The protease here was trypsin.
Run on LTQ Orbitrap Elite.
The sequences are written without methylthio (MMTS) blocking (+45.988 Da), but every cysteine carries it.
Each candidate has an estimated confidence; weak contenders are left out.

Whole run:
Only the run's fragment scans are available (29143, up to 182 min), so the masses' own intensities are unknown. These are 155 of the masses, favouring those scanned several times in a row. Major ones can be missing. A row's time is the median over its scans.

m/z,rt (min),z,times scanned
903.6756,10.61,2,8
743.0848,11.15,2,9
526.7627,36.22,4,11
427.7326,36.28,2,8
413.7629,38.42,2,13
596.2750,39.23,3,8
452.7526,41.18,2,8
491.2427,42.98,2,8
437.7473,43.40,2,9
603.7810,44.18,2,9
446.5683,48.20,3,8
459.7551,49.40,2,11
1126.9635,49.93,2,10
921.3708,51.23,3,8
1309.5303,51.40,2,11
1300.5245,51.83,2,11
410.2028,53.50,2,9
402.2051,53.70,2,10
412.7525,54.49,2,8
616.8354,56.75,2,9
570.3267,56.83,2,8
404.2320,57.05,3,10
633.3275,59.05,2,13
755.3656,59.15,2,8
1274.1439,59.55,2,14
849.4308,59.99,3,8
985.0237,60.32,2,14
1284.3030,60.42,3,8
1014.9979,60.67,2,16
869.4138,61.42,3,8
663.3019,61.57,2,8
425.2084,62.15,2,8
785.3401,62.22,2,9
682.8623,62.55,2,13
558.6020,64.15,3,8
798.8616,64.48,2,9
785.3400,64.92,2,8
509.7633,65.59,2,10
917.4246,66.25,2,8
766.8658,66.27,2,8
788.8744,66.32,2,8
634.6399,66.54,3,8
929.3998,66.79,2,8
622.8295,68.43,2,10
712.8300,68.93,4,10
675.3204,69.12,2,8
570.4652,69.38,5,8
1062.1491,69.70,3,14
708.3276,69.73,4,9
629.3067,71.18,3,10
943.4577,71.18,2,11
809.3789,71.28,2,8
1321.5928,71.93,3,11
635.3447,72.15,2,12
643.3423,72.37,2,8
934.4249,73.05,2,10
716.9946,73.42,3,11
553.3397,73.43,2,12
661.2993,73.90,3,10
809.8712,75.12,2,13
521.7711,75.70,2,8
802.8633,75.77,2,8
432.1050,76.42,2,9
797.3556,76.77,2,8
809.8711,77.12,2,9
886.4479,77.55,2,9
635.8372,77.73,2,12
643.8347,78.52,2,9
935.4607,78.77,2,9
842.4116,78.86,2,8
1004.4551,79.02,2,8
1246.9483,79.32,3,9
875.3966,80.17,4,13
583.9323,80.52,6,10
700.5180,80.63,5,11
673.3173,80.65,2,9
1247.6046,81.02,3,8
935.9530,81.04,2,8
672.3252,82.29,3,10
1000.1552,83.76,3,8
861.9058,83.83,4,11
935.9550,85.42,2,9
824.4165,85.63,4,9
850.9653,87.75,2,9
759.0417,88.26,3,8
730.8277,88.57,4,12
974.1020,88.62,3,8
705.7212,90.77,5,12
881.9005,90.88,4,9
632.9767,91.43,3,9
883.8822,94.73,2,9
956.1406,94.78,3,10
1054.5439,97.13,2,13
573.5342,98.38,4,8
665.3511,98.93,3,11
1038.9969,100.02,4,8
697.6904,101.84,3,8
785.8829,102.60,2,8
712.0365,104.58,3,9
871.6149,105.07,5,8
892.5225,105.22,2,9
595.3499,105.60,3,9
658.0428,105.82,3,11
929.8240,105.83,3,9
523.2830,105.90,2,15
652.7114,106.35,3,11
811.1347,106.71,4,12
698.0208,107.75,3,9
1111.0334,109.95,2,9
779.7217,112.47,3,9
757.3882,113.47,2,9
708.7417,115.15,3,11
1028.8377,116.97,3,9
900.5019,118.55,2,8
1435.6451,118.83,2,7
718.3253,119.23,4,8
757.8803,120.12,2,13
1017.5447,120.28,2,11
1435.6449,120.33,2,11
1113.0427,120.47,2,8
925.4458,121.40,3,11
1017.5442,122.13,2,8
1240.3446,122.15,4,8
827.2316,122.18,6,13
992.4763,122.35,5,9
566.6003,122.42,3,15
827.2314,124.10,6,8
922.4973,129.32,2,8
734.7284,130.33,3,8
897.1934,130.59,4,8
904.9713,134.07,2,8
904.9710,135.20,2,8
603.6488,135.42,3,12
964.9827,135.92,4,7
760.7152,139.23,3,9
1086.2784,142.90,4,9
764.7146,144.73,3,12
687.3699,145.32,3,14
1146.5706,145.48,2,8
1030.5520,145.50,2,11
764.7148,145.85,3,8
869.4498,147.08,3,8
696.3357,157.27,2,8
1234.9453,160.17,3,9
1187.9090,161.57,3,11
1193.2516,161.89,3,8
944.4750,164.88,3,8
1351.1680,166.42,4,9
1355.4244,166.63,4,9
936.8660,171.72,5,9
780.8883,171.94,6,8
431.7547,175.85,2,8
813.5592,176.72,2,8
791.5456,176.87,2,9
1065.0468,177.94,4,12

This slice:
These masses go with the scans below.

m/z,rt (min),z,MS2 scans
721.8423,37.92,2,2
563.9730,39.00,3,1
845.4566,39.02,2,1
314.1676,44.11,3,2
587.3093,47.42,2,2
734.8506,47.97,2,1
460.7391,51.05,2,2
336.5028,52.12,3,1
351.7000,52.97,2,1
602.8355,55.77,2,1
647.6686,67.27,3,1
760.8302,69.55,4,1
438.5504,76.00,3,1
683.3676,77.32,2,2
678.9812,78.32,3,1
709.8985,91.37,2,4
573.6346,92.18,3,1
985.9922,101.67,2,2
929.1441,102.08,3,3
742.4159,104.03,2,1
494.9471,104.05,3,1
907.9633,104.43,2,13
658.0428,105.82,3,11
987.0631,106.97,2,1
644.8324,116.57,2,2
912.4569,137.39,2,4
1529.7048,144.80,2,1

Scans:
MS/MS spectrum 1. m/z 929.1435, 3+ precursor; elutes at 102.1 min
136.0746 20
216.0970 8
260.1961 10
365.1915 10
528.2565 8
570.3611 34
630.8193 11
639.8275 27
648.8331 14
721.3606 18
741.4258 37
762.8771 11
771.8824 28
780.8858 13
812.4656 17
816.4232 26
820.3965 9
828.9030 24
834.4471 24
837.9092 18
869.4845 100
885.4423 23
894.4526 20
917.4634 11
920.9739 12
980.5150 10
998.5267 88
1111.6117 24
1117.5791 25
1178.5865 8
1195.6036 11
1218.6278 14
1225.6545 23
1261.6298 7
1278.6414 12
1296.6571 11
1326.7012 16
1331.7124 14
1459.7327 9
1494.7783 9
Interpreted peaks: [(260.1961, "y2 +IK"), (570.3611, "y5 +PNV"), (741.4258, "y7 +GN"), (812.4656, "y8 +A"), (869.4845, "y9 +G"), (998.5267, "y10 +E"), (1111.6117, "y11 +L"), (1225.6545, "y12 +N"), (1326.7012, "y13 +T"), (721.3606, "b7"), (834.4471, "b8 +L"), (1195.6036, "b11 +PTY"), (1296.6571, "b12 +T"), (648.8331, "b12^2+"), (1459.7327, "b13 +Y"), (780.8858, "b14^2+ +T"), (837.9092, "b15^2+ +N"), (894.4526, "b16^2+ +L"), (980.5150, "y10-H2O"), (1178.5865, "b11-NH3"), (1278.6414, "b12-H2O"), (639.8275, "b12-H2O^2+"), (771.8824, "b14-H2O^2+"), (828.9030, "b15-H2O^2+"), (885.4423, "b16-H2O^2+"), (216.0970, "a2"), (136.0746, "Y immonium")]
First choice: QDGGIIHLPTYTYTNLEGAGNPNVIK, 0.99

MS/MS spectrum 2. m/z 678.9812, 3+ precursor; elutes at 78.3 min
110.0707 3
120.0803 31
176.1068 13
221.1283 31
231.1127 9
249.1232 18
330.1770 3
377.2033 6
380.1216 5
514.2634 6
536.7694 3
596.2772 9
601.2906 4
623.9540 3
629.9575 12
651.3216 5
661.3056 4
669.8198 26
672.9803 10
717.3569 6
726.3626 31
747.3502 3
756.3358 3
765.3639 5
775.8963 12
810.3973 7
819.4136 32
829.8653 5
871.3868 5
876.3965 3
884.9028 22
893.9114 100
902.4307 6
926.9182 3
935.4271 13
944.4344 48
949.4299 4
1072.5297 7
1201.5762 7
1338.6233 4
Interpreted peaks: [(377.2033, "y3 +TEK"), (514.2634, "y4 +H"), (651.3216, "y5 +H"), (765.3639, "y6 +N"), (902.4307, "y7 +H"), (1072.5297, "y9 +GL"), (536.7694, "y9^2+"), (1201.5762, "y10 +E"), (601.2906, "y10^2+"), (1338.6233, "y11 +H"), (669.8198, "y11^2+"), (726.3626, "y12^2+ +L"), (775.8963, "y13^2+ +V"), (819.4136, "y14^2+ +S"), (893.9114, "y15^2+ +C"), (596.2772, "y15^3+"), (944.4344, "y16^2+ +T"), (629.9575, "y16^3+"), (249.1232, "b2 +FT"), (829.8653, "b14^2+"), (747.3502, "y6-H2O"), (661.3056, "y11-NH3^2+"), (717.3569, "y12-H2O^2+"), (884.9028, "y15-H2O^2+"), (935.4271, "y16-H2O^2+"), (231.1127, "b2-H2O"), (871.3868, "b15-H2O^2+"), (221.1283, "a2"), (672.9803, "prec-H2O^3+"), (110.0707, "H immonium"), (120.0803, "F immonium")]
First choice: FTCSVLHEGLHNHHTEK, 0.99

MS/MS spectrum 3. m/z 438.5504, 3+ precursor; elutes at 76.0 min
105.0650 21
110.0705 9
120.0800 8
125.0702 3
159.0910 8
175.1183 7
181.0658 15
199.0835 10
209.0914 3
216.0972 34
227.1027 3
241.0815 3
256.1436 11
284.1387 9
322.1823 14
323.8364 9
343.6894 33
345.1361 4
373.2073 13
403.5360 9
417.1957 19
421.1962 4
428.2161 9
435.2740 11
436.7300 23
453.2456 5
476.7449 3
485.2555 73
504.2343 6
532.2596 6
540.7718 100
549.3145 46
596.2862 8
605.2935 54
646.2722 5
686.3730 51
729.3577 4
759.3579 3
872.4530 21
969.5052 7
Interpreted peaks: [(175.1183, "y1 +R"), (435.2740, "y3 +IF"), (549.3145, "y4 +N"), (686.3730, "y5 +H"), (343.6894, "y5^2+"), (872.4530, "y6 +W"), (436.7300, "y6^2+"), (969.5052, "y7 +P"), (485.2555, "y7^2+"), (216.0972, "b2 +SQ"), (345.1361, "b3 +E"), (428.2161, "y6-NH3^2+"), (476.7449, "y7-NH3^2+"), (540.7718, "y8-H2O^2+"), (605.2935, "y9-NH3^2+"), (209.0914, "internal-EP-H2O"), (227.1027, "internal-EP"), (256.1436, "internal-PW-CO"), (284.1387, "internal-PW"), (421.1962, "internal-PWH"), (110.0705, "H immonium"), (120.0800, "F immonium"), (159.0910, "W immonium")]
First choice: SQEPWHNIFR, 0.99

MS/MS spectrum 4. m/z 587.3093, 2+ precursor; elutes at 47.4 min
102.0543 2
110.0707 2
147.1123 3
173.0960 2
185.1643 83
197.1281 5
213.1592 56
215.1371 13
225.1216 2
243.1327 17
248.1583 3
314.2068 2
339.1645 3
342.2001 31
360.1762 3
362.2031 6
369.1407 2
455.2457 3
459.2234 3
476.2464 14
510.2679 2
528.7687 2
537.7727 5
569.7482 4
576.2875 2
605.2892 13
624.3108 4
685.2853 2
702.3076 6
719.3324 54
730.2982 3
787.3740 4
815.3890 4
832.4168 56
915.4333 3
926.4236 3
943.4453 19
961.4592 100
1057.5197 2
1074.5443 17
Interpreted peaks: [(147.1123, "y1 +K"), (248.1583, "y2 +T"), (362.2031, "y3 +N"), (476.2464, "y4 +N"), (605.2892, "y5 +E"), (719.3324, "y6 +N"), (832.4168, "y7 +I"), (961.4592, "y8 +E"), (1074.5443, "y9 +L"), (537.7727, "y9^2+"), (213.1592, "b2 +VL"), (342.2001, "b3 +E"), (459.2234, "y4-NH3"), (702.3076, "y6-NH3"), (815.3890, "y7-NH3"), (943.4453, "y8-H2O"), (1057.5197, "y9-NH3"), (528.7687, "y9-H2O^2+"), (185.1643, "a2"), (314.2068, "a3"), (215.1371, "internal-LE-CO"), (225.1216, "internal-LE-H2O"), (243.1327, "internal-LE"), (102.0543, "E immonium")]
First choice: VLEINENNTK, 0.99

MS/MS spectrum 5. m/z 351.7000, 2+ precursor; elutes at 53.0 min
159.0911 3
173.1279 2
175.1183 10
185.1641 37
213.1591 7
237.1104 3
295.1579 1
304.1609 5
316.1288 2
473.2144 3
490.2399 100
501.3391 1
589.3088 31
Interpreted peaks: [(175.1183, "y1 +R"), (490.2399, "y5"), (589.3088, "y6 +V"), (295.1579, "y6^2+"), (213.1591, "b2 +LV"), (473.2144, "y5-NH3"), (237.1104, "y5-NH3^2+"), (185.1641, "a2"), (316.1288, "internal-GGSN")]
First choice: LVGGSNR, 0.90

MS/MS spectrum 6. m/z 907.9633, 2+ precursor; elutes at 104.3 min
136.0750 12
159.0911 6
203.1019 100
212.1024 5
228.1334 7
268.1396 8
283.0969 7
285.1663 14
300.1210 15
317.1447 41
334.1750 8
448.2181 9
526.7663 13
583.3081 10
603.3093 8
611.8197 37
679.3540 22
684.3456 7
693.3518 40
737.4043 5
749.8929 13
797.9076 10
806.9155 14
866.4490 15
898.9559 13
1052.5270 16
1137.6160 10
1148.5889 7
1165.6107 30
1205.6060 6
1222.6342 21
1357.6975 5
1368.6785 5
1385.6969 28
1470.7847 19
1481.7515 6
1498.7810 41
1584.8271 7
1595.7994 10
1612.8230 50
Interpreted peaks: [(203.1019, "y2 +PS"), (317.1447, "y3 +N"), (285.1663, "b2 +QR"), (737.4043, "b7"), (866.4490, "b8 +E"), (1052.5270, "b9 +W"), (526.7663, "b9^2+"), (1165.6107, "b10 +I"), (583.3081, "b10^2+"), (1222.6342, "b11 +G"), (611.8197, "b11^2+"), (1385.6969, "b12 +Y"), (693.3518, "b12^2+"), (1498.7810, "b13 +I"), (749.8929, "b13^2+"), (1612.8230, "b14 +N"), (806.9155, "b14^2+"), (300.1210, "y3-NH3"), (268.1396, "b2-NH3"), (1148.5889, "b10-NH3"), (1205.6060, "b11-NH3"), (603.3093, "b11-NH3^2+"), (1368.6785, "b12-NH3"), (684.3456, "b12-H2O^2+"), (1481.7515, "b13-NH3"), (1595.7994, "b14-NH3"), (797.9076, "b14-H2O^2+"), (1137.6160, "a10"), (1357.6975, "a12"), (1470.7847, "a13"), (1584.8271, "a14"), (898.9559, "prec-H2O^2+"), (212.1024, "internal-NP"), (228.1334, "internal-IN"), (334.1750, "internal-IGY"), (448.2181, "internal-GYIN"), (136.0750, "Y immonium"), (159.0911, "W immonium")]
First choice: QRPGQGLEWIGYINPS, 0.99

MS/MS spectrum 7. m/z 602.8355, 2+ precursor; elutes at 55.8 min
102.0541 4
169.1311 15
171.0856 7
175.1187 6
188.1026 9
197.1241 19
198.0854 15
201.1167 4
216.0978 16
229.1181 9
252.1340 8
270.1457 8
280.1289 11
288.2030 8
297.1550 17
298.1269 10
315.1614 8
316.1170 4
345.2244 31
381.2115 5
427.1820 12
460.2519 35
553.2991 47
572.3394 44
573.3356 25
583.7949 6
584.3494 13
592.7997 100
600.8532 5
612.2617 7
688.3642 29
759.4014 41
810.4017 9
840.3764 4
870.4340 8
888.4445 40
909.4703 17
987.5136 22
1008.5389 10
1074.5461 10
Interpreted peaks: [(381.2115, "y3 +YAK"), (810.4017, "y7"), (909.4703, "y8 +V"), (1008.5389, "y9 +V"), (553.2991, "y10^2+ +P"), (987.5136, "b9")]
First choice: VPVVNDTVYAK, 0.90

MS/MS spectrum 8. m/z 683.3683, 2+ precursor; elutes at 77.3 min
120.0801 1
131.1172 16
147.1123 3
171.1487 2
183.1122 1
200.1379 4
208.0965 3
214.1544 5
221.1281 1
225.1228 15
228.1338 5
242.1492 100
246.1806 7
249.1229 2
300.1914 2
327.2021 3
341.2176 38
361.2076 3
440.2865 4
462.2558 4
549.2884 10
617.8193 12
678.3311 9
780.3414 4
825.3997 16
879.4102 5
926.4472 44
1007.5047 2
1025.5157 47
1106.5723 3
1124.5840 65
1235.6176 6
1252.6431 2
Interpreted peaks: [(147.1123, "y1 +K"), (246.1806, "y2 +V"), (361.2076, "y3 +D"), (462.2558, "y4 +T"), (549.2884, "y5 +S"), (678.3311, "y6 +E"), (825.3997, "y7 +F"), (926.4472, "y8 +T"), (1025.5157, "y9 +V"), (1124.5840, "y10 +V"), (1252.6431, "y11 +Q"), (242.1492, "b2 +IQ"), (341.2176, "b3 +V"), (440.2865, "b4 +V"), (1007.5047, "y9-H2O"), (1106.5723, "y10-H2O"), (1235.6176, "y11-NH3"), (617.8193, "y11-H2O^2+"), (225.1228, "b2-NH3"), (214.1544, "a2"), (200.1379, "internal-QV-CO"), (221.1281, "internal-TF-CO"), (228.1338, "internal-QV"), (249.1229, "internal-TF"), (300.1914, "internal-VVT"), (327.2021, "internal-QVV"), (120.0801, "F immonium")]
First choice: IQVVTFESTDVK, 0.99

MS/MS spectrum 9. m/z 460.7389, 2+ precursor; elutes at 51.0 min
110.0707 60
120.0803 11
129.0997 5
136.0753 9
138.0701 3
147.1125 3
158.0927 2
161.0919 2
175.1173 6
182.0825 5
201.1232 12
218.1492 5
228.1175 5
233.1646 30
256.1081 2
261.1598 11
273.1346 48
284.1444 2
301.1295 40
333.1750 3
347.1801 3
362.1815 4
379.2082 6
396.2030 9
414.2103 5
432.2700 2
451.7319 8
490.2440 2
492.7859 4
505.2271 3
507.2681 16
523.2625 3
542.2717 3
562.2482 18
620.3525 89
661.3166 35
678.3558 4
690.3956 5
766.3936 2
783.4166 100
Interpreted peaks: [(175.1173, "y1 +R"), (379.2082, "y3 +FG"), (507.2681, "y4 +Q"), (620.3525, "y5 +L"), (783.4166, "y6 +Y"), (301.1295, "b2 +HY"), (414.2103, "b3 +L"), (542.2717, "b4 +Q"), (158.0927, "y1-NH3"), (362.1815, "y3-NH3"), (490.2440, "y4-NH3"), (766.3936, "y6-NH3"), (396.2030, "b3-H2O"), (273.1346, "a2"), (451.7319, "prec-H2O^2+"), (110.0707, "H immonium"), (120.0803, "F immonium"), (136.0753, "Y immonium")]
First choice: HYLQFGR, 0.99

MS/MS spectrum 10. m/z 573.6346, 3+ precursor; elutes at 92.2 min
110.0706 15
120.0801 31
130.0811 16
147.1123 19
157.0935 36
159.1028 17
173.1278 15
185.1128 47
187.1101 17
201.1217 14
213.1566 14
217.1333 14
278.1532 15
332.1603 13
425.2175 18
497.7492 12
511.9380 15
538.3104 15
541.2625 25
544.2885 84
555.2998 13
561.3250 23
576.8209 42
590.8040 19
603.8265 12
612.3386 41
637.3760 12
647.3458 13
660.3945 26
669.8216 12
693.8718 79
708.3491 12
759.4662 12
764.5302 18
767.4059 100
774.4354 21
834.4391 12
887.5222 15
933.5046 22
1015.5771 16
Interpreted peaks: [(147.1123, "y1 +K"), (278.1532, "y2 +M"), (425.2175, "y3 +F"), (538.3104, "y4 +L"), (637.3760, "y5 +V"), (774.4354, "y6 +H"), (887.5222, "y7 +L"), (1015.5771, "y8 +Q"), (576.8209, "y9^2+ +H"), (612.3386, "y10^2+ +A"), (693.8718, "y11^2+ +Y"), (767.4059, "y12^2+ +F"), (511.9380, "y12^3+"), (544.2885, "y13^3+ +P"), (332.1603, "b3 +SPF"), (541.2625, "b9^2+"), (590.8040, "b10^2+ +V"), (647.3458, "b11^2+ +L"), (603.8265, "y10-NH3^2+"), (110.0706, "H immonium"), (120.0801, "F immonium")]
First choice: SPFYAHQLHVLFMK as its M+1 isotope, 0.99

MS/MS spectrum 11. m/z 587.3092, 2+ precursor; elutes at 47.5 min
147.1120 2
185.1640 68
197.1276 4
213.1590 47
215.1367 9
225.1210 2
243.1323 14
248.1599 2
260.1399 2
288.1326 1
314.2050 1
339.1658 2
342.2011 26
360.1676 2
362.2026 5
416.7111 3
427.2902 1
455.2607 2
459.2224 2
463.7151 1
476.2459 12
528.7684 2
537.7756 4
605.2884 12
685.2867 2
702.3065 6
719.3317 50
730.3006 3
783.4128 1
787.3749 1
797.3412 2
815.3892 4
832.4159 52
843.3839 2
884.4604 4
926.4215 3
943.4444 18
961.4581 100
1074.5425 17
The same precursor as scan 4 and at about the same time. Shared peaks include that scan's y3, y4, y5, y6, y7, y8, y9 and y9^2+.
Interpreted peaks: [(147.1120, "y1 +K"), (248.1599, "y2 +T"), (362.2026, "y3 +N"), (476.2459, "y4 +N"), (605.2884, "y5 +E"), (719.3317, "y6 +N"), (360.1676, "y6^2+"), (832.4159, "y7 +I"), (416.7111, "y7^2+"), (961.4581, "y8 +E"), (1074.5425, "y9 +L"), (537.7756, "y9^2+"), (213.1590, "b2 +VL"), (342.2011, "b3 +E"), (459.2224, "y4-NH3"), (702.3065, "y6-NH3"), (815.3892, "y7-NH3"), (943.4444, "y8-H2O"), (528.7684, "y9-H2O^2+"), (185.1640, "a2"), (314.2050, "a3"), (215.1367, "internal-LE-CO"), (225.1210, "internal-LE-H2O"), (243.1323, "internal-LE")]
First choice: VLEINENNTK, 0.99

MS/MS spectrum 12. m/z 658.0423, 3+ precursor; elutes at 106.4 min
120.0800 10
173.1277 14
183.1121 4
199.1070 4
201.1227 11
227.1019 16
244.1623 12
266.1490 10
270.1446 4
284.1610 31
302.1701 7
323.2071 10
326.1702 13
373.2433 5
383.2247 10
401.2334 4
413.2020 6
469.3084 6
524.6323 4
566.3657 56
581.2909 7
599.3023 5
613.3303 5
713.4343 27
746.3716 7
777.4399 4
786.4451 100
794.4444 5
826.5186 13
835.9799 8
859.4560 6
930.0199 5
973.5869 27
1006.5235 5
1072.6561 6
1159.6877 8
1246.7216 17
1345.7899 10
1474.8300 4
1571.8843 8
Interpreted peaks: no ion series assigned
First choice: unknown

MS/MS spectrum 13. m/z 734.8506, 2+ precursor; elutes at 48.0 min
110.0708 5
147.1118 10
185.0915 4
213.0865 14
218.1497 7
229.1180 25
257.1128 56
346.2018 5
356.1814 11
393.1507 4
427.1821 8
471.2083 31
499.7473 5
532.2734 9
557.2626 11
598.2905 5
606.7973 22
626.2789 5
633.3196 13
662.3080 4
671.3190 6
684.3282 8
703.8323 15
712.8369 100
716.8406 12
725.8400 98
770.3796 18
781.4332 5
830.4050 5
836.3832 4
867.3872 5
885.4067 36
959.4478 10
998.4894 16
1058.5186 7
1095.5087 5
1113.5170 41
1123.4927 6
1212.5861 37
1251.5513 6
Interpreted peaks: [(147.1118, "y1 +K"), (218.1497, "y2 +A"), (532.2734, "y5 +GEQ"), (633.3196, "y6 +T"), (770.3796, "y7 +H"), (885.4067, "y8 +D"), (998.4894, "y9 +I"), (499.7473, "y9^2+"), (1113.5170, "y10 +D"), (557.2626, "y10^2+"), (1212.5861, "y11 +V"), (606.7973, "y11^2+"), (671.3190, "y12^2+ +E"), (257.1128, "b2 +(+26)-TE"), (356.1814, "b3 +V"), (471.2083, "b4 +D"), (836.3832, "b7 +IDH"), (1123.4927, "b10 +TGE"), (1251.5513, "b11 +Q"), (626.2789, "b11^2+"), (1095.5087, "y10-H2O"), (662.3080, "y12-H2O^2+"), (229.1180, "a2"), (725.8400, "prec-H2O^2+"), (110.0708, "H immonium")]
First choice: (+26)-TEVDIDHTGEQAK, 0.65

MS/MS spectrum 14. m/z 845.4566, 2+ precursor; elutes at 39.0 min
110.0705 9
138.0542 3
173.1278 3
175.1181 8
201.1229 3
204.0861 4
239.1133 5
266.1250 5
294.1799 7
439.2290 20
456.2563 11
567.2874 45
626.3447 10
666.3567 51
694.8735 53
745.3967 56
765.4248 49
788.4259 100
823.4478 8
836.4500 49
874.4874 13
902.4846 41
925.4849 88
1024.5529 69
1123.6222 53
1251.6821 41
Interpreted peaks: [(175.1181, "y1 +R"), (788.4259, "y7"), (925.4849, "y8 +H"), (1024.5529, "y9 +V"), (1123.6222, "y10 +V"), (1251.6821, "y11 +Q"), (626.3447, "y11^2+"), (694.8735, "y12^2+ +H"), (745.3967, "y13^2+ +T"), (201.1229, "b2 +SI"), (439.2290, "b4 +TH"), (567.2874, "b5 +Q"), (666.3567, "b6 +V"), (765.4248, "b7 +V"), (902.4846, "b8 +H"), (173.1278, "a2"), (874.4874, "a8"), (836.4500, "prec-H2O^2+"), (239.1133, "internal-TH"), (266.1250, "internal-HQ"), (110.0705, "H immonium")]
First choice: SITHQVVHPTTQSVR, 0.99

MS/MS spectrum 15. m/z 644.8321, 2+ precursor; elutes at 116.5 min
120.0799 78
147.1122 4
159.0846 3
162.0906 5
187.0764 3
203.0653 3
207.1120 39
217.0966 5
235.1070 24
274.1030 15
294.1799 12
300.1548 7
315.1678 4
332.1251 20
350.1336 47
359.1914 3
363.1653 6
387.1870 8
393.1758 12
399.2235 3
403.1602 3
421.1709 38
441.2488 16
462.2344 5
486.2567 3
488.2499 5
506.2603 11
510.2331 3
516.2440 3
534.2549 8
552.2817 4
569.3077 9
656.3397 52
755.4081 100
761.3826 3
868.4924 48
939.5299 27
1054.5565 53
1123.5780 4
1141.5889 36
Interpreted peaks: [(147.1122, "y1 +K"), (294.1799, "y2 +F"), (441.2488, "y3 +F"), (569.3077, "y4 +Q"), (656.3397, "y5 +S"), (755.4081, "y6 +V"), (868.4924, "y7 +I"), (939.5299, "y8 +A"), (1054.5565, "y9 +D"), (1141.5889, "y10 +S"), (235.1070, "b2 +FS"), (350.1336, "b3 +D"), (421.1709, "b4 +A"), (534.2549, "b5 +I"), (552.2817, "y4-NH3"), (1123.5780, "y10-H2O"), (217.0966, "b2-H2O"), (332.1251, "b3-H2O"), (403.1602, "b4-H2O"), (516.2440, "b5-H2O"), (207.1120, "a2"), (393.1758, "a4"), (506.2603, "a5"), (203.0653, "internal-SD"), (274.1030, "internal-SDA"), (300.1548, "internal-DAI"), (315.1678, "internal-VSQ"), (363.1653, "internal-SQF"), (387.1870, "internal-SDAI"), (399.2235, "internal-DAIV"), (462.2344, "internal-VSQF"), (510.2331, "internal-SQFF"), (120.0799, "F immonium")]
First choice: FSDAIVSQFFK, 0.99

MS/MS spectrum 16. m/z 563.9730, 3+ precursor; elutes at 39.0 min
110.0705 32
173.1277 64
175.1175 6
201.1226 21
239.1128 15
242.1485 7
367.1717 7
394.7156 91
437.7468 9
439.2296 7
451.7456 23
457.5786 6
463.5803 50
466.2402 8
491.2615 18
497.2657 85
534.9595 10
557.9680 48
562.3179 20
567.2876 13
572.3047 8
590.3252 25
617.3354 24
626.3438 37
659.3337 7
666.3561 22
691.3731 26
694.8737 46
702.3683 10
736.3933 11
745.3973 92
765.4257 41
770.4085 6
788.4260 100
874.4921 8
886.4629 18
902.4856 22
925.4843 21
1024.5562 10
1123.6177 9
Same neutral mass as scan 14, at another charge and at about the same time. Recurring here: that scan's y1, y7, y8, y9, y10, y11^2+, y12^2+ and y13^2+.
Interpreted peaks: [(175.1175, "y1 +R"), (590.3252, "y5"), (691.3731, "y6 +T"), (788.4260, "y7 +P"), (394.7156, "y7^2+"), (925.4843, "y8 +H"), (1024.5562, "y9 +V"), (1123.6177, "y10 +V"), (562.3179, "y10^2+"), (626.3438, "y11^2+ +Q"), (694.8737, "y12^2+ +H"), (745.3973, "y13^2+ +T"), (497.2657, "y13^3+"), (534.9595, "y14^3+ +I"), (201.1226, "b2 +SI"), (439.2296, "b4 +TH"), (567.2876, "b5 +Q"), (666.3561, "b6 +V"), (765.4257, "b7 +V"), (902.4856, "b8 +H"), (451.7456, "b8^2+"), (770.4085, "y7-H2O"), (617.3354, "y11-H2O^2+"), (736.3933, "y13-H2O^2+"), (491.2615, "b9-H2O^2+"), (173.1277, "a2"), (874.4921, "a8"), (557.9680, "prec-H2O^3+"), (239.1128, "internal-TH"), (367.1717, "internal-THQ"), (466.2402, "internal-THQV"), (110.0705, "H immonium")]
First choice: SITHQVVHPTTQSVR, 0.99

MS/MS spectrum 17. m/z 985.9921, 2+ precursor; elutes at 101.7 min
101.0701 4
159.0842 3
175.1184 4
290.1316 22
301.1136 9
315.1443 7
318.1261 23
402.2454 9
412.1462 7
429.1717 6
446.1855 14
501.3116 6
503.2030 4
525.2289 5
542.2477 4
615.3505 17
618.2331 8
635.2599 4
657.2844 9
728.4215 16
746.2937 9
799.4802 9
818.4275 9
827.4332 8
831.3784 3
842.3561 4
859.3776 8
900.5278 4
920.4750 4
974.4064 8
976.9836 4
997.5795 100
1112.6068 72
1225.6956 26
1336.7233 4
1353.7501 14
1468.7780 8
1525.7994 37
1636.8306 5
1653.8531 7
Interpreted peaks: [(175.1184, "y1 +R"), (402.2454, "y3 +NL"), (501.3116, "y4 +V"), (799.4802, "y7 +ALN"), (900.5278, "y8 +T"), (997.5795, "y9 +P"), (1112.6068, "y10 +D"), (1225.6956, "y11 +I"), (1353.7501, "y12 +Q"), (1468.7780, "y13 +D"), (1525.7994, "y14 +G"), (1653.8531, "y15 +Q"), (827.4332, "y15^2+"), (920.4750, "y16^2+ +W"), (318.1261, "b2 +MW"), (446.1855, "b3 +Q"), (503.2030, "b4 +G"), (618.2331, "b5 +D"), (746.2937, "b6 +Q"), (859.3776, "b7 +I"), (974.4064, "b8 +D"), (1336.7233, "y12-NH3"), (1636.8306, "y15-NH3"), (818.4275, "y15-H2O^2+"), (842.3561, "b7-NH3"), (290.1316, "a2"), (831.3784, "a7"), (976.9836, "prec-H2O^2+"), (301.1136, "internal-QGD"), (315.1443, "internal-WQ"), (429.1717, "internal-QGDQ"), (101.0701, "Q immonium")]
First choice: MWQGDQIDPTALNVNLR, 0.99

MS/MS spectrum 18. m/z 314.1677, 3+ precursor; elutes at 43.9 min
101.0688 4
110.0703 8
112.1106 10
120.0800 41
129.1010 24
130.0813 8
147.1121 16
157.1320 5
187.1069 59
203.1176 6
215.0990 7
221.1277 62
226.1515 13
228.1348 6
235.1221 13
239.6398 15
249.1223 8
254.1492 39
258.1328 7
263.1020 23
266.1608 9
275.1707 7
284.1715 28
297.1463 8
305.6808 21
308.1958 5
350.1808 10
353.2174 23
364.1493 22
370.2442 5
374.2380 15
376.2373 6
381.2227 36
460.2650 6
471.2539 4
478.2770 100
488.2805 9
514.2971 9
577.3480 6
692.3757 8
Interpreted peaks: [(147.1121, "y1 +K"), (284.1715, "y2 +H"), (381.2227, "y3 +P"), (478.2770, "y4 +P"), (239.6398, "y4^2+"), (577.3480, "y5 +V"), (692.3757, "y6 +D"), (249.1223, "b2 +TF"), (364.1493, "b3 +D"), (129.1010, "y1-H2O"), (266.1608, "y2-H2O"), (460.2650, "y4-H2O"), (221.1277, "a2"), (263.1020, "internal-FD"), (110.0703, "H immonium"), (120.0800, "F immonium")]
First choice: TFDVPPHK, 0.99

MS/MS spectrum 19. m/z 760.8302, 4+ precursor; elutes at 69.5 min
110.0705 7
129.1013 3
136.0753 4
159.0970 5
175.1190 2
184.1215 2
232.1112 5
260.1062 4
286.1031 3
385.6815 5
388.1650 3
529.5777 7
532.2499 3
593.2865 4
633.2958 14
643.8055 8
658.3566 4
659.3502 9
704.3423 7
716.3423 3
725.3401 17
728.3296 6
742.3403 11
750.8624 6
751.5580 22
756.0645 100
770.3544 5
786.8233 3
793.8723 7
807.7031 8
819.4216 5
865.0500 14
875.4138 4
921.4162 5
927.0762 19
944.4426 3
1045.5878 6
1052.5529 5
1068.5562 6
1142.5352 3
Interpreted peaks: [(175.1190, "y1 +R"), (532.2499, "y4 +NQD"), (633.2958, "y5 +T"), (770.3544, "y6 +H"), (385.6815, "y6^2+"), (593.2865, "y11^2+"), (643.8055, "y12^2+ +T"), (725.3401, "y13^2+ +Y"), (793.8723, "y14^2+ +H"), (529.5777, "y14^3+"), (875.4138, "y15^2+ +Y"), (260.1062, "b2 +QM"), (716.3423, "y13-H2O^2+"), (786.8233, "b13-H2O^2+"), (232.1112, "a2"), (388.1650, "internal-SYH"), (110.0705, "H immonium"), (136.0753, "Y immonium")]
First choice: QMWGDHGDYISYHYTGTGSLHTNQDR as its M+1 isotope, 0.85; Q(deam)MWGDHGDYISYHYTGTGSLHTNQDR, 0.05

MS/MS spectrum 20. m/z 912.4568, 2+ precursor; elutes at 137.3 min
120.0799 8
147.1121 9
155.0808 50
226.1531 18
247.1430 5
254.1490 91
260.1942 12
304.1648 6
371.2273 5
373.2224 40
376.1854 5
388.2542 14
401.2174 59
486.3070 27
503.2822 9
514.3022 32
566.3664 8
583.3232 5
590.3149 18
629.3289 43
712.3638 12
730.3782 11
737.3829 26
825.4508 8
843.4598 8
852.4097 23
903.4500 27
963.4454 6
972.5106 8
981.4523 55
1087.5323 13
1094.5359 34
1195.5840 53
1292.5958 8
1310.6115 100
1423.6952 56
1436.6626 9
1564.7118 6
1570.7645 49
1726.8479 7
Interpreted peaks: [(147.1121, "y1 +K"), (260.1942, "y2 +L"), (388.2542, "y3 +Q"), (503.2822, "y4 +D"), (590.3149, "y5 +S"), (737.3829, "y6 +F"), (852.4097, "y7 +D"), (981.4523, "y8 +E"), (1094.5359, "y9 +I"), (1195.5840, "y10 +T"), (1310.6115, "y11 +D"), (1423.6952, "y12 +L"), (1570.7645, "y13 +F"), (1726.8479, "y15 +GV"), (155.0808, "b2 +PG"), (254.1490, "b3 +V"), (401.2174, "b4 +F"), (514.3022, "b5 +L"), (629.3289, "b6 +D"), (730.3782, "b7 +T"), (843.4598, "b8 +I"), (972.5106, "b9 +E"), (1087.5323, "b10 +D"), (1436.6626, "b13 +FSD"), (1564.7118, "b14 +Q"), (371.2273, "y3-NH3"), (963.4454, "y8-H2O"), (1292.5958, "y11-H2O"), (825.4508, "b8-H2O"), (226.1531, "a3"), (373.2224, "a4"), (486.3070, "a5"), (903.4500, "prec-H2O^2+"), (247.1430, "internal-VF"), (304.1648, "internal-GVF"), (376.1854, "internal-FLD"), (120.0799, "F immonium")]
First choice: PGVFLDTIEDFSDQLK, 0.99

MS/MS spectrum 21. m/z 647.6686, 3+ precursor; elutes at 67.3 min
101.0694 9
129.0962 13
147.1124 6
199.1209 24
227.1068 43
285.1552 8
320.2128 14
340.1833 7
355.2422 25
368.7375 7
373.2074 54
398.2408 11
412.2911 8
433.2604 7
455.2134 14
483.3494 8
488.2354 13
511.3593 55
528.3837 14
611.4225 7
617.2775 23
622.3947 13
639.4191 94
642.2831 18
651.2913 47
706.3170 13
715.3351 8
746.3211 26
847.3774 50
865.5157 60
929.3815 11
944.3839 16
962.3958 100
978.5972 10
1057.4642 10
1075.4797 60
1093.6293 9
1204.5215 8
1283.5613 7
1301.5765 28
Interpreted peaks: [(147.1124, "y1 +K"), (373.2074, "y3 +PE"), (488.2354, "y4 +D"), (617.2775, "y5 +E"), (746.3211, "y6 +E"), (962.3958, "y8 +DT"), (1075.4797, "y9 +I"), (1204.5215, "y10 +E"), (1301.5765, "y11 +P"), (651.2913, "y11^2+"), (412.2911, "b4"), (511.3593, "b5 +V"), (639.4191, "b6 +Q"), (320.2128, "b6^2+"), (368.7375, "b7^2+ +P"), (865.5157, "b8 +E"), (433.2604, "b8^2+"), (978.5972, "b9 +I"), (1093.6293, "b10 +D"), (944.3839, "y8-H2O"), (1057.4642, "y9-H2O"), (1283.5613, "y11-H2O"), (642.2831, "y11-H2O^2+"), (706.3170, "y12-H2O^2+"), (622.3947, "b6-NH3"), (611.4225, "a6"), (285.1552, "internal-GVQ"), (398.2408, "internal-IGVQ"), (455.2134, "internal-PEID"), (101.0694, "Q immonium")]
First choice: KLIGVQPEIDTEEDPEK as its M+1 isotope, 0.99

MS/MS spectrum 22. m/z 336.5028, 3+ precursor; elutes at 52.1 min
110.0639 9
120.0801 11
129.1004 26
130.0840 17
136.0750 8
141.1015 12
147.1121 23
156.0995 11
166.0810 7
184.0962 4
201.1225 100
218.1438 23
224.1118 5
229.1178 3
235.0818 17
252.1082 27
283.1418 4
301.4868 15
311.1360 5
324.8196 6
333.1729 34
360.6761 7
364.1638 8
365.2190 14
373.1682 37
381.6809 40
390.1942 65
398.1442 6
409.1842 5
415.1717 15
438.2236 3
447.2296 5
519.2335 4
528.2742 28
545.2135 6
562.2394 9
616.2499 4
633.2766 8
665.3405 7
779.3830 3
Interpreted peaks: [(147.1121, "y1 +K"), (365.2190, "y3 +FA"), (528.2742, "y4 +Y"), (665.3405, "y5 +H"), (333.1729, "y5^2+"), (779.3830, "y6 +N"), (390.1942, "y6^2+"), (229.1178, "b2 +DI"), (129.1004, "y1-H2O"), (130.0840, "y1-NH3"), (381.6809, "y6-NH3^2+"), (438.2236, "y7-NH3^2+"), (201.1225, "a2"), (224.1118, "internal-NH-CO"), (252.1082, "internal-NH"), (283.1418, "internal-YF-CO"), (311.1360, "internal-YF"), (415.1717, "internal-NHY"), (519.2335, "internal-HYFA"), (562.2394, "internal-NHYF"), (120.0801, "F immonium"), (136.0750, "Y immonium")]
First choice: DINHYFAK, 0.99

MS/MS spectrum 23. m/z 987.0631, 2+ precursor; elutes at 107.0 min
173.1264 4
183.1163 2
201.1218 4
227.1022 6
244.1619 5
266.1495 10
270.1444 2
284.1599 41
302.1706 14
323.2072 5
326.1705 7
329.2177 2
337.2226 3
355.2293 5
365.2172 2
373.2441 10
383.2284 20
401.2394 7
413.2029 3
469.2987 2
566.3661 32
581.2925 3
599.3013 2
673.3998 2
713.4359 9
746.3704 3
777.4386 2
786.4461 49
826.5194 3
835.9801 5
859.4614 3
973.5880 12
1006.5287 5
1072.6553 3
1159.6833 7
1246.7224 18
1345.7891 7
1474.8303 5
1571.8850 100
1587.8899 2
Interpreted peaks: no ion series assigned
First choice: none found

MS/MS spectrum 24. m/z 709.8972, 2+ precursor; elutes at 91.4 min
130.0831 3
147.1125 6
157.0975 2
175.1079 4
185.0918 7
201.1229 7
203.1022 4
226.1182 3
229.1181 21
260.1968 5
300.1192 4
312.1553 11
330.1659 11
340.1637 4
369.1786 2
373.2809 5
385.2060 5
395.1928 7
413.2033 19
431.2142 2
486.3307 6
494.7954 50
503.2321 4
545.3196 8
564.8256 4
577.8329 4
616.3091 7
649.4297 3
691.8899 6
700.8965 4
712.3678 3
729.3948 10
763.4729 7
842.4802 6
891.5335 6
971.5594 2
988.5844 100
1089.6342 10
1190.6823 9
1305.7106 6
Interpreted peaks: [(147.1125, "y1 +K"), (260.1968, "y2 +I"), (373.2809, "y3 +L"), (649.4297, "y5 +YL"), (763.4729, "y6 +N"), (891.5335, "y7 +Q"), (988.5844, "y8 +P"), (494.7954, "y8^2+"), (1089.6342, "y9 +T"), (545.3196, "y9^2+"), (1190.6823, "y10 +T"), (1305.7106, "y11 +D"), (229.1181, "b2 +LD"), (330.1659, "b3 +T"), (431.2142, "b4 +T"), (971.5594, "y8-NH3"), (312.1553, "b3-H2O"), (413.2033, "b4-H2O"), (201.1229, "a2"), (700.8965, "prec-H2O^2+"), (175.1079, "internal-TT-CO"), (185.0918, "internal-TT-H2O"), (203.1022, "internal-TT"), (226.1182, "internal-PQ"), (340.1637, "internal-PQN"), (616.3091, "internal-PQNYL"), (729.3948, "internal-PQNYLL")]
First choice: LDTTPQNYLLIK, 0.50; LDTTPQNYILIK, 0.50

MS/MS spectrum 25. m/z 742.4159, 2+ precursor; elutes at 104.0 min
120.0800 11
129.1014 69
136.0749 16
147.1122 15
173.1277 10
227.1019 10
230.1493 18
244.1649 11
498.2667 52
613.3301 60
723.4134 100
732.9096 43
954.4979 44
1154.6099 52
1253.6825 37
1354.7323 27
Interpreted peaks: [(147.1122, "y1 +K"), (954.4979, "y8"), (1154.6099, "y10 +TV"), (1253.6825, "y11 +V"), (1354.7323, "y12 +T"), (230.1493, "b2 +KT"), (129.1014, "y1-H2O"), (732.9096, "prec-H2O^2+"), (136.0749, "Y immonium")]
First choice: KTVTVMDVVYSLK as its M+1 isotope, 0.90

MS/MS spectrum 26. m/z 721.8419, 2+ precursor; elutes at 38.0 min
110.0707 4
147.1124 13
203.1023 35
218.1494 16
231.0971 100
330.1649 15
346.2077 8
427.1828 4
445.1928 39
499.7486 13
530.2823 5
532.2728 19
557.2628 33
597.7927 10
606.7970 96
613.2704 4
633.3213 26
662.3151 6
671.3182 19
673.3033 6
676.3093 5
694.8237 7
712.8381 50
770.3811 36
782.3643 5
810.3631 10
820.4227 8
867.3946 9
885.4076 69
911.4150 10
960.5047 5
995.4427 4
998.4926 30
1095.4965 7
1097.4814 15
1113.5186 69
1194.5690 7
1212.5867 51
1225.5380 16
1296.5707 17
Interpreted peaks: [(147.1124, "y1 +K"), (218.1494, "y2 +A"), (346.2077, "y3 +Q"), (532.2728, "y5 +GE"), (633.3213, "y6 +T"), (770.3811, "y7 +H"), (885.4076, "y8 +D"), (998.4926, "y9 +I"), (499.7486, "y9^2+"), (1113.5186, "y10 +D"), (557.2628, "y10^2+"), (1212.5867, "y11 +V"), (606.7970, "y11^2+"), (671.3182, "y12^2+ +E"), (231.0971, "b2 +TE"), (330.1649, "b3 +V"), (445.1928, "b4 +D"), (673.3033, "b6 +ID"), (810.3631, "b7 +H"), (911.4150, "b8 +T"), (1097.4814, "b10 +GE"), (1225.5380, "b11 +Q"), (613.2704, "b11^2+"), (1296.5707, "b12 +A"), (867.3946, "y8-H2O"), (1194.5690, "y11-H2O"), (597.7927, "y11-H2O^2+"), (662.3151, "y12-H2O^2+"), (427.1828, "b4-H2O"), (203.1023, "a2"), (782.3643, "a7"), (712.8381, "prec-H2O^2+"), (110.0707, "H immonium")]
First choice: TEVDIDHTGEQAK, 0.99

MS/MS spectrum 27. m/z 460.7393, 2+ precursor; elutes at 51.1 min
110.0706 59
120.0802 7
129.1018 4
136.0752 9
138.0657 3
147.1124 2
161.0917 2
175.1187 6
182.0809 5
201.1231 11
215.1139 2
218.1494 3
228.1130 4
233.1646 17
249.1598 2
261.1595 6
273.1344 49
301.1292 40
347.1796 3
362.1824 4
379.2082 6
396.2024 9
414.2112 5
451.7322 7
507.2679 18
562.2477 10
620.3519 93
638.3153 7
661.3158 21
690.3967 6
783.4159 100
Same precursor as scan 9 and at about the same time. The peaks in common include that scan's b2, b3, y1, y3, y4, y5 and y6.
Interpreted peaks: [(175.1187, "y1 +R"), (379.2082, "y3 +FG"), (507.2679, "y4 +Q"), (620.3519, "y5 +L"), (783.4159, "y6 +Y"), (301.1292, "b2 +HY"), (414.2112, "b3 +L"), (215.1139, "y2-NH3"), (362.1824, "y3-NH3"), (396.2024, "b3-H2O"), (273.1344, "a2"), (451.7322, "prec-H2O^2+"), (110.0706, "H immonium"), (120.0802, "F immonium"), (136.0752, "Y immonium")]
First choice: HYLQFGR, 0.99

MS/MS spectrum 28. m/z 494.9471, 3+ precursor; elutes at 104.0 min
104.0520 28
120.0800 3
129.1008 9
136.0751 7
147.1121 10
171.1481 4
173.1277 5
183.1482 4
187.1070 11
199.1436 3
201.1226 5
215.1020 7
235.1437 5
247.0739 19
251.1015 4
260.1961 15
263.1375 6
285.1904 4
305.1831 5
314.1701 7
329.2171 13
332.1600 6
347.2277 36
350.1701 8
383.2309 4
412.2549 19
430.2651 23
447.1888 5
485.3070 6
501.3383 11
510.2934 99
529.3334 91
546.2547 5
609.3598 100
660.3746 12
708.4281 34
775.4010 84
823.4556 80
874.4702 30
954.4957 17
Interpreted peaks: [(147.1121, "y1 +K"), (260.1961, "y2 +L"), (347.2277, "y3 +S"), (510.2934, "y4 +Y"), (609.3598, "y5 +V"), (305.1831, "y5^2+"), (708.4281, "y6 +V"), (823.4556, "y7 +D"), (954.4957, "y8 +M"), (329.2171, "b3 +KTV"), (430.2651, "b4 +T"), (529.3334, "b5 +V"), (660.3746, "b6 +M"), (775.4010, "b7 +D"), (874.4702, "b8 +V"), (129.1008, "y1-H2O"), (412.2549, "b4-H2O"), (501.3383, "a5"), (171.1481, "internal-VV-CO"), (173.1277, "internal-TV-CO"), (187.1070, "internal-DV-CO"), (199.1436, "internal-VV"), (201.1226, "internal-TV"), (215.1020, "internal-DV"), (235.1437, "internal-VY-CO"), (247.0739, "internal-MD"), (251.1015, "internal-YS"), (263.1375, "internal-VY"), (314.1701, "internal-DVV"), (332.1600, "internal-VYS-H2O"), (350.1701, "internal-VYS"), (447.1888, "internal-TVMD"), (104.0520, "M immonium"), (136.0751, "Y immonium")]
First choice: KTVTVMDVVYSLK, 0.99

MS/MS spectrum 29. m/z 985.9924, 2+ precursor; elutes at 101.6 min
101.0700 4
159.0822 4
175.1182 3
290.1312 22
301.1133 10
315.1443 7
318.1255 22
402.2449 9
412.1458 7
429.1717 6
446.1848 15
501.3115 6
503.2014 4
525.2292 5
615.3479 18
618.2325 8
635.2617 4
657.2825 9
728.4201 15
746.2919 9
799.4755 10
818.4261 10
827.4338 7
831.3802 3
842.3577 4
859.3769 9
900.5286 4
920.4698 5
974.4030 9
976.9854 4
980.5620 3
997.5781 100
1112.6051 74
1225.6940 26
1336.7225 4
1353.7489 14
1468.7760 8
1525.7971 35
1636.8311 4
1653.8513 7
Same precursor as scan 17 and at about the same time. Recurring here: scan 17's y10, y11, y12, y13, y14, y15, y15^2+ and y16^2+.
Interpreted peaks: [(175.1182, "y1 +R"), (402.2449, "y3 +NL"), (501.3115, "y4 +V"), (799.4755, "y7 +ALN"), (900.5286, "y8 +T"), (997.5781, "y9 +P"), (1112.6051, "y10 +D"), (1225.6940, "y11 +I"), (1353.7489, "y12 +Q"), (1468.7760, "y13 +D"), (1525.7971, "y14 +G"), (1653.8513, "y15 +Q"), (827.4338, "y15^2+"), (920.4698, "y16^2+ +W"), (318.1255, "b2 +MW"), (446.1848, "b3 +Q"), (503.2014, "b4 +G"), (618.2325, "b5 +D"), (746.2919, "b6 +Q"), (859.3769, "b7 +I"), (974.4030, "b8 +D"), (1336.7225, "y12-NH3"), (1636.8311, "y15-NH3"), (818.4261, "y15-H2O^2+"), (842.3577, "b7-NH3"), (290.1312, "a2"), (831.3802, "a7"), (976.9854, "prec-H2O^2+"), (301.1133, "internal-QGD"), (315.1443, "internal-WQ"), (429.1717, "internal-QGDQ"), (101.0700, "Q immonium")]
First choice: MWQGDQIDPTALNVNLR, 0.99

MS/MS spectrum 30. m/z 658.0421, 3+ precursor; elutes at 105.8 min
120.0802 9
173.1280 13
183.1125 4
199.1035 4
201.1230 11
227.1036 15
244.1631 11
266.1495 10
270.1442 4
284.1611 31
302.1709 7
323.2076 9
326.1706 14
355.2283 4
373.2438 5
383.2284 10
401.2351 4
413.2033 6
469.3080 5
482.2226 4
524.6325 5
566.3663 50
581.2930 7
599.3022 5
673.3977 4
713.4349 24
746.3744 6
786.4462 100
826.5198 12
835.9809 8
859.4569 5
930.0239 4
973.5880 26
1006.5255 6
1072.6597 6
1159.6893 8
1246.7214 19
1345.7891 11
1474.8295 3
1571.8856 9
Interpreted peaks: [(859.4569, "y7"), (1571.8856, "y14"), (786.4462, "y14^2+"), (930.0239, "y17^2+ +SSI"), (201.1230, "b2 +IS"), (401.2351, "b4 +SI"), (183.1125, "b2-H2O"), (270.1442, "b3-H2O"), (383.2284, "b4-H2O"), (173.1280, "a2"), (373.2438, "a4")]
First choice: ISSIISIQASLNTQIEVR, 0.35

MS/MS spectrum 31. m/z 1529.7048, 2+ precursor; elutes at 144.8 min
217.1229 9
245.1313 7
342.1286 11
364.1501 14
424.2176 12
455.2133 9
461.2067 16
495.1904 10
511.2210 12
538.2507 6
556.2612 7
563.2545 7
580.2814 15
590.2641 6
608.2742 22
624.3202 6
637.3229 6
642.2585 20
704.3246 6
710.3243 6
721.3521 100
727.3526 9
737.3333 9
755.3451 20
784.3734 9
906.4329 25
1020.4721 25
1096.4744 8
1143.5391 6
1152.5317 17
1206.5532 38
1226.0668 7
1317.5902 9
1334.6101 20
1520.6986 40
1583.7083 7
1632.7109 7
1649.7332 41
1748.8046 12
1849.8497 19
Interpreted peaks: [(424.2176, "y3 +NYK"), (721.3521, "y6 +PAE"), (906.4329, "y8 +GQ"), (1020.4721, "y9 +N"), (1206.5532, "y10 +W"), (1334.6101, "y11 +Q"), (1520.6986, "y12 +W"), (1649.7332, "y13 +E"), (1748.8046, "y14 +V"), (1849.8497, "y15 +T"), (1152.5317, "y19^2+"), (1226.0668, "y20^2+ +F"), (245.1313, "b2 +MI"), (461.2067, "b4 +TD"), (608.2742, "b5 +F"), (755.3451, "b6 +F"), (1096.4744, "b9 +PED"), (704.3246, "y6-NH3"), (1317.5902, "y11-NH3"), (1632.7109, "y13-NH3"), (590.2641, "b5-H2O"), (737.3333, "b6-H2O"), (580.2814, "a5"), (727.3526, "a6"), (342.1286, "internal-PED"), (364.1501, "internal-TDF"), (455.2133, "internal-PEDI"), (511.2210, "internal-TDFF"), (556.2612, "internal-PEDIT")]
First choice: MITDFFPEDITVEWQWNGQPAENYK, 0.99

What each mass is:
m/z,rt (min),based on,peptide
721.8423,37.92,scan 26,TEVDIDHTGEQAK
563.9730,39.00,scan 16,SITHQVVHPTTQSVR
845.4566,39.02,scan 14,SITHQVVHPTTQSVR
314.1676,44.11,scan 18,TFDVPPHK
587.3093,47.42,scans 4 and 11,VLEINENNTK
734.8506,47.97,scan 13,(+26)-TEVDIDHTGEQAK (uncertain)
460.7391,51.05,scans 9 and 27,HYLQFGR
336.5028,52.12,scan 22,DINHYFAK
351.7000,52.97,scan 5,LVGGSNR
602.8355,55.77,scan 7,VPVVNDTVYAK
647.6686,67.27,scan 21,KLIGVQPEIDTEEDPEK as its M+1 isotope
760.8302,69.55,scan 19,QMWGDHGDYISYHYTGTGSLHTNQDR as its M+1 isotope
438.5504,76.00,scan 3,SQEPWHNIFR
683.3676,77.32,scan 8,IQVVTFESTDVK
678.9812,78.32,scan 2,FTCSVLHEGLHNHHTEK
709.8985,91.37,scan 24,LDTTPQNYLLIK (I or L uncertain)
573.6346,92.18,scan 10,SPFYAHQLHVLFMK as its M+1 isotope
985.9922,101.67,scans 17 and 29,MWQGDQIDPTALNVNLR
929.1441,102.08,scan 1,QDGGIIHLPTYTYTNLEGAGNPNVIK
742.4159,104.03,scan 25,KTVTVMDVVYSLK as its M+1 isotope
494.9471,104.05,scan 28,KTVTVMDVVYSLK
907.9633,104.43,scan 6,QRPGQGLEWIGYINPS
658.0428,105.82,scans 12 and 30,ISSIISIQASLNTQIEVR (only a guess)
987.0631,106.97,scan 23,unassigned
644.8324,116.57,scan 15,FSDAIVSQFFK
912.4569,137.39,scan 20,PGVFLDTIEDFSDQLK
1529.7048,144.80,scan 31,MITDFFPEDITVEWQWNGQPAENYK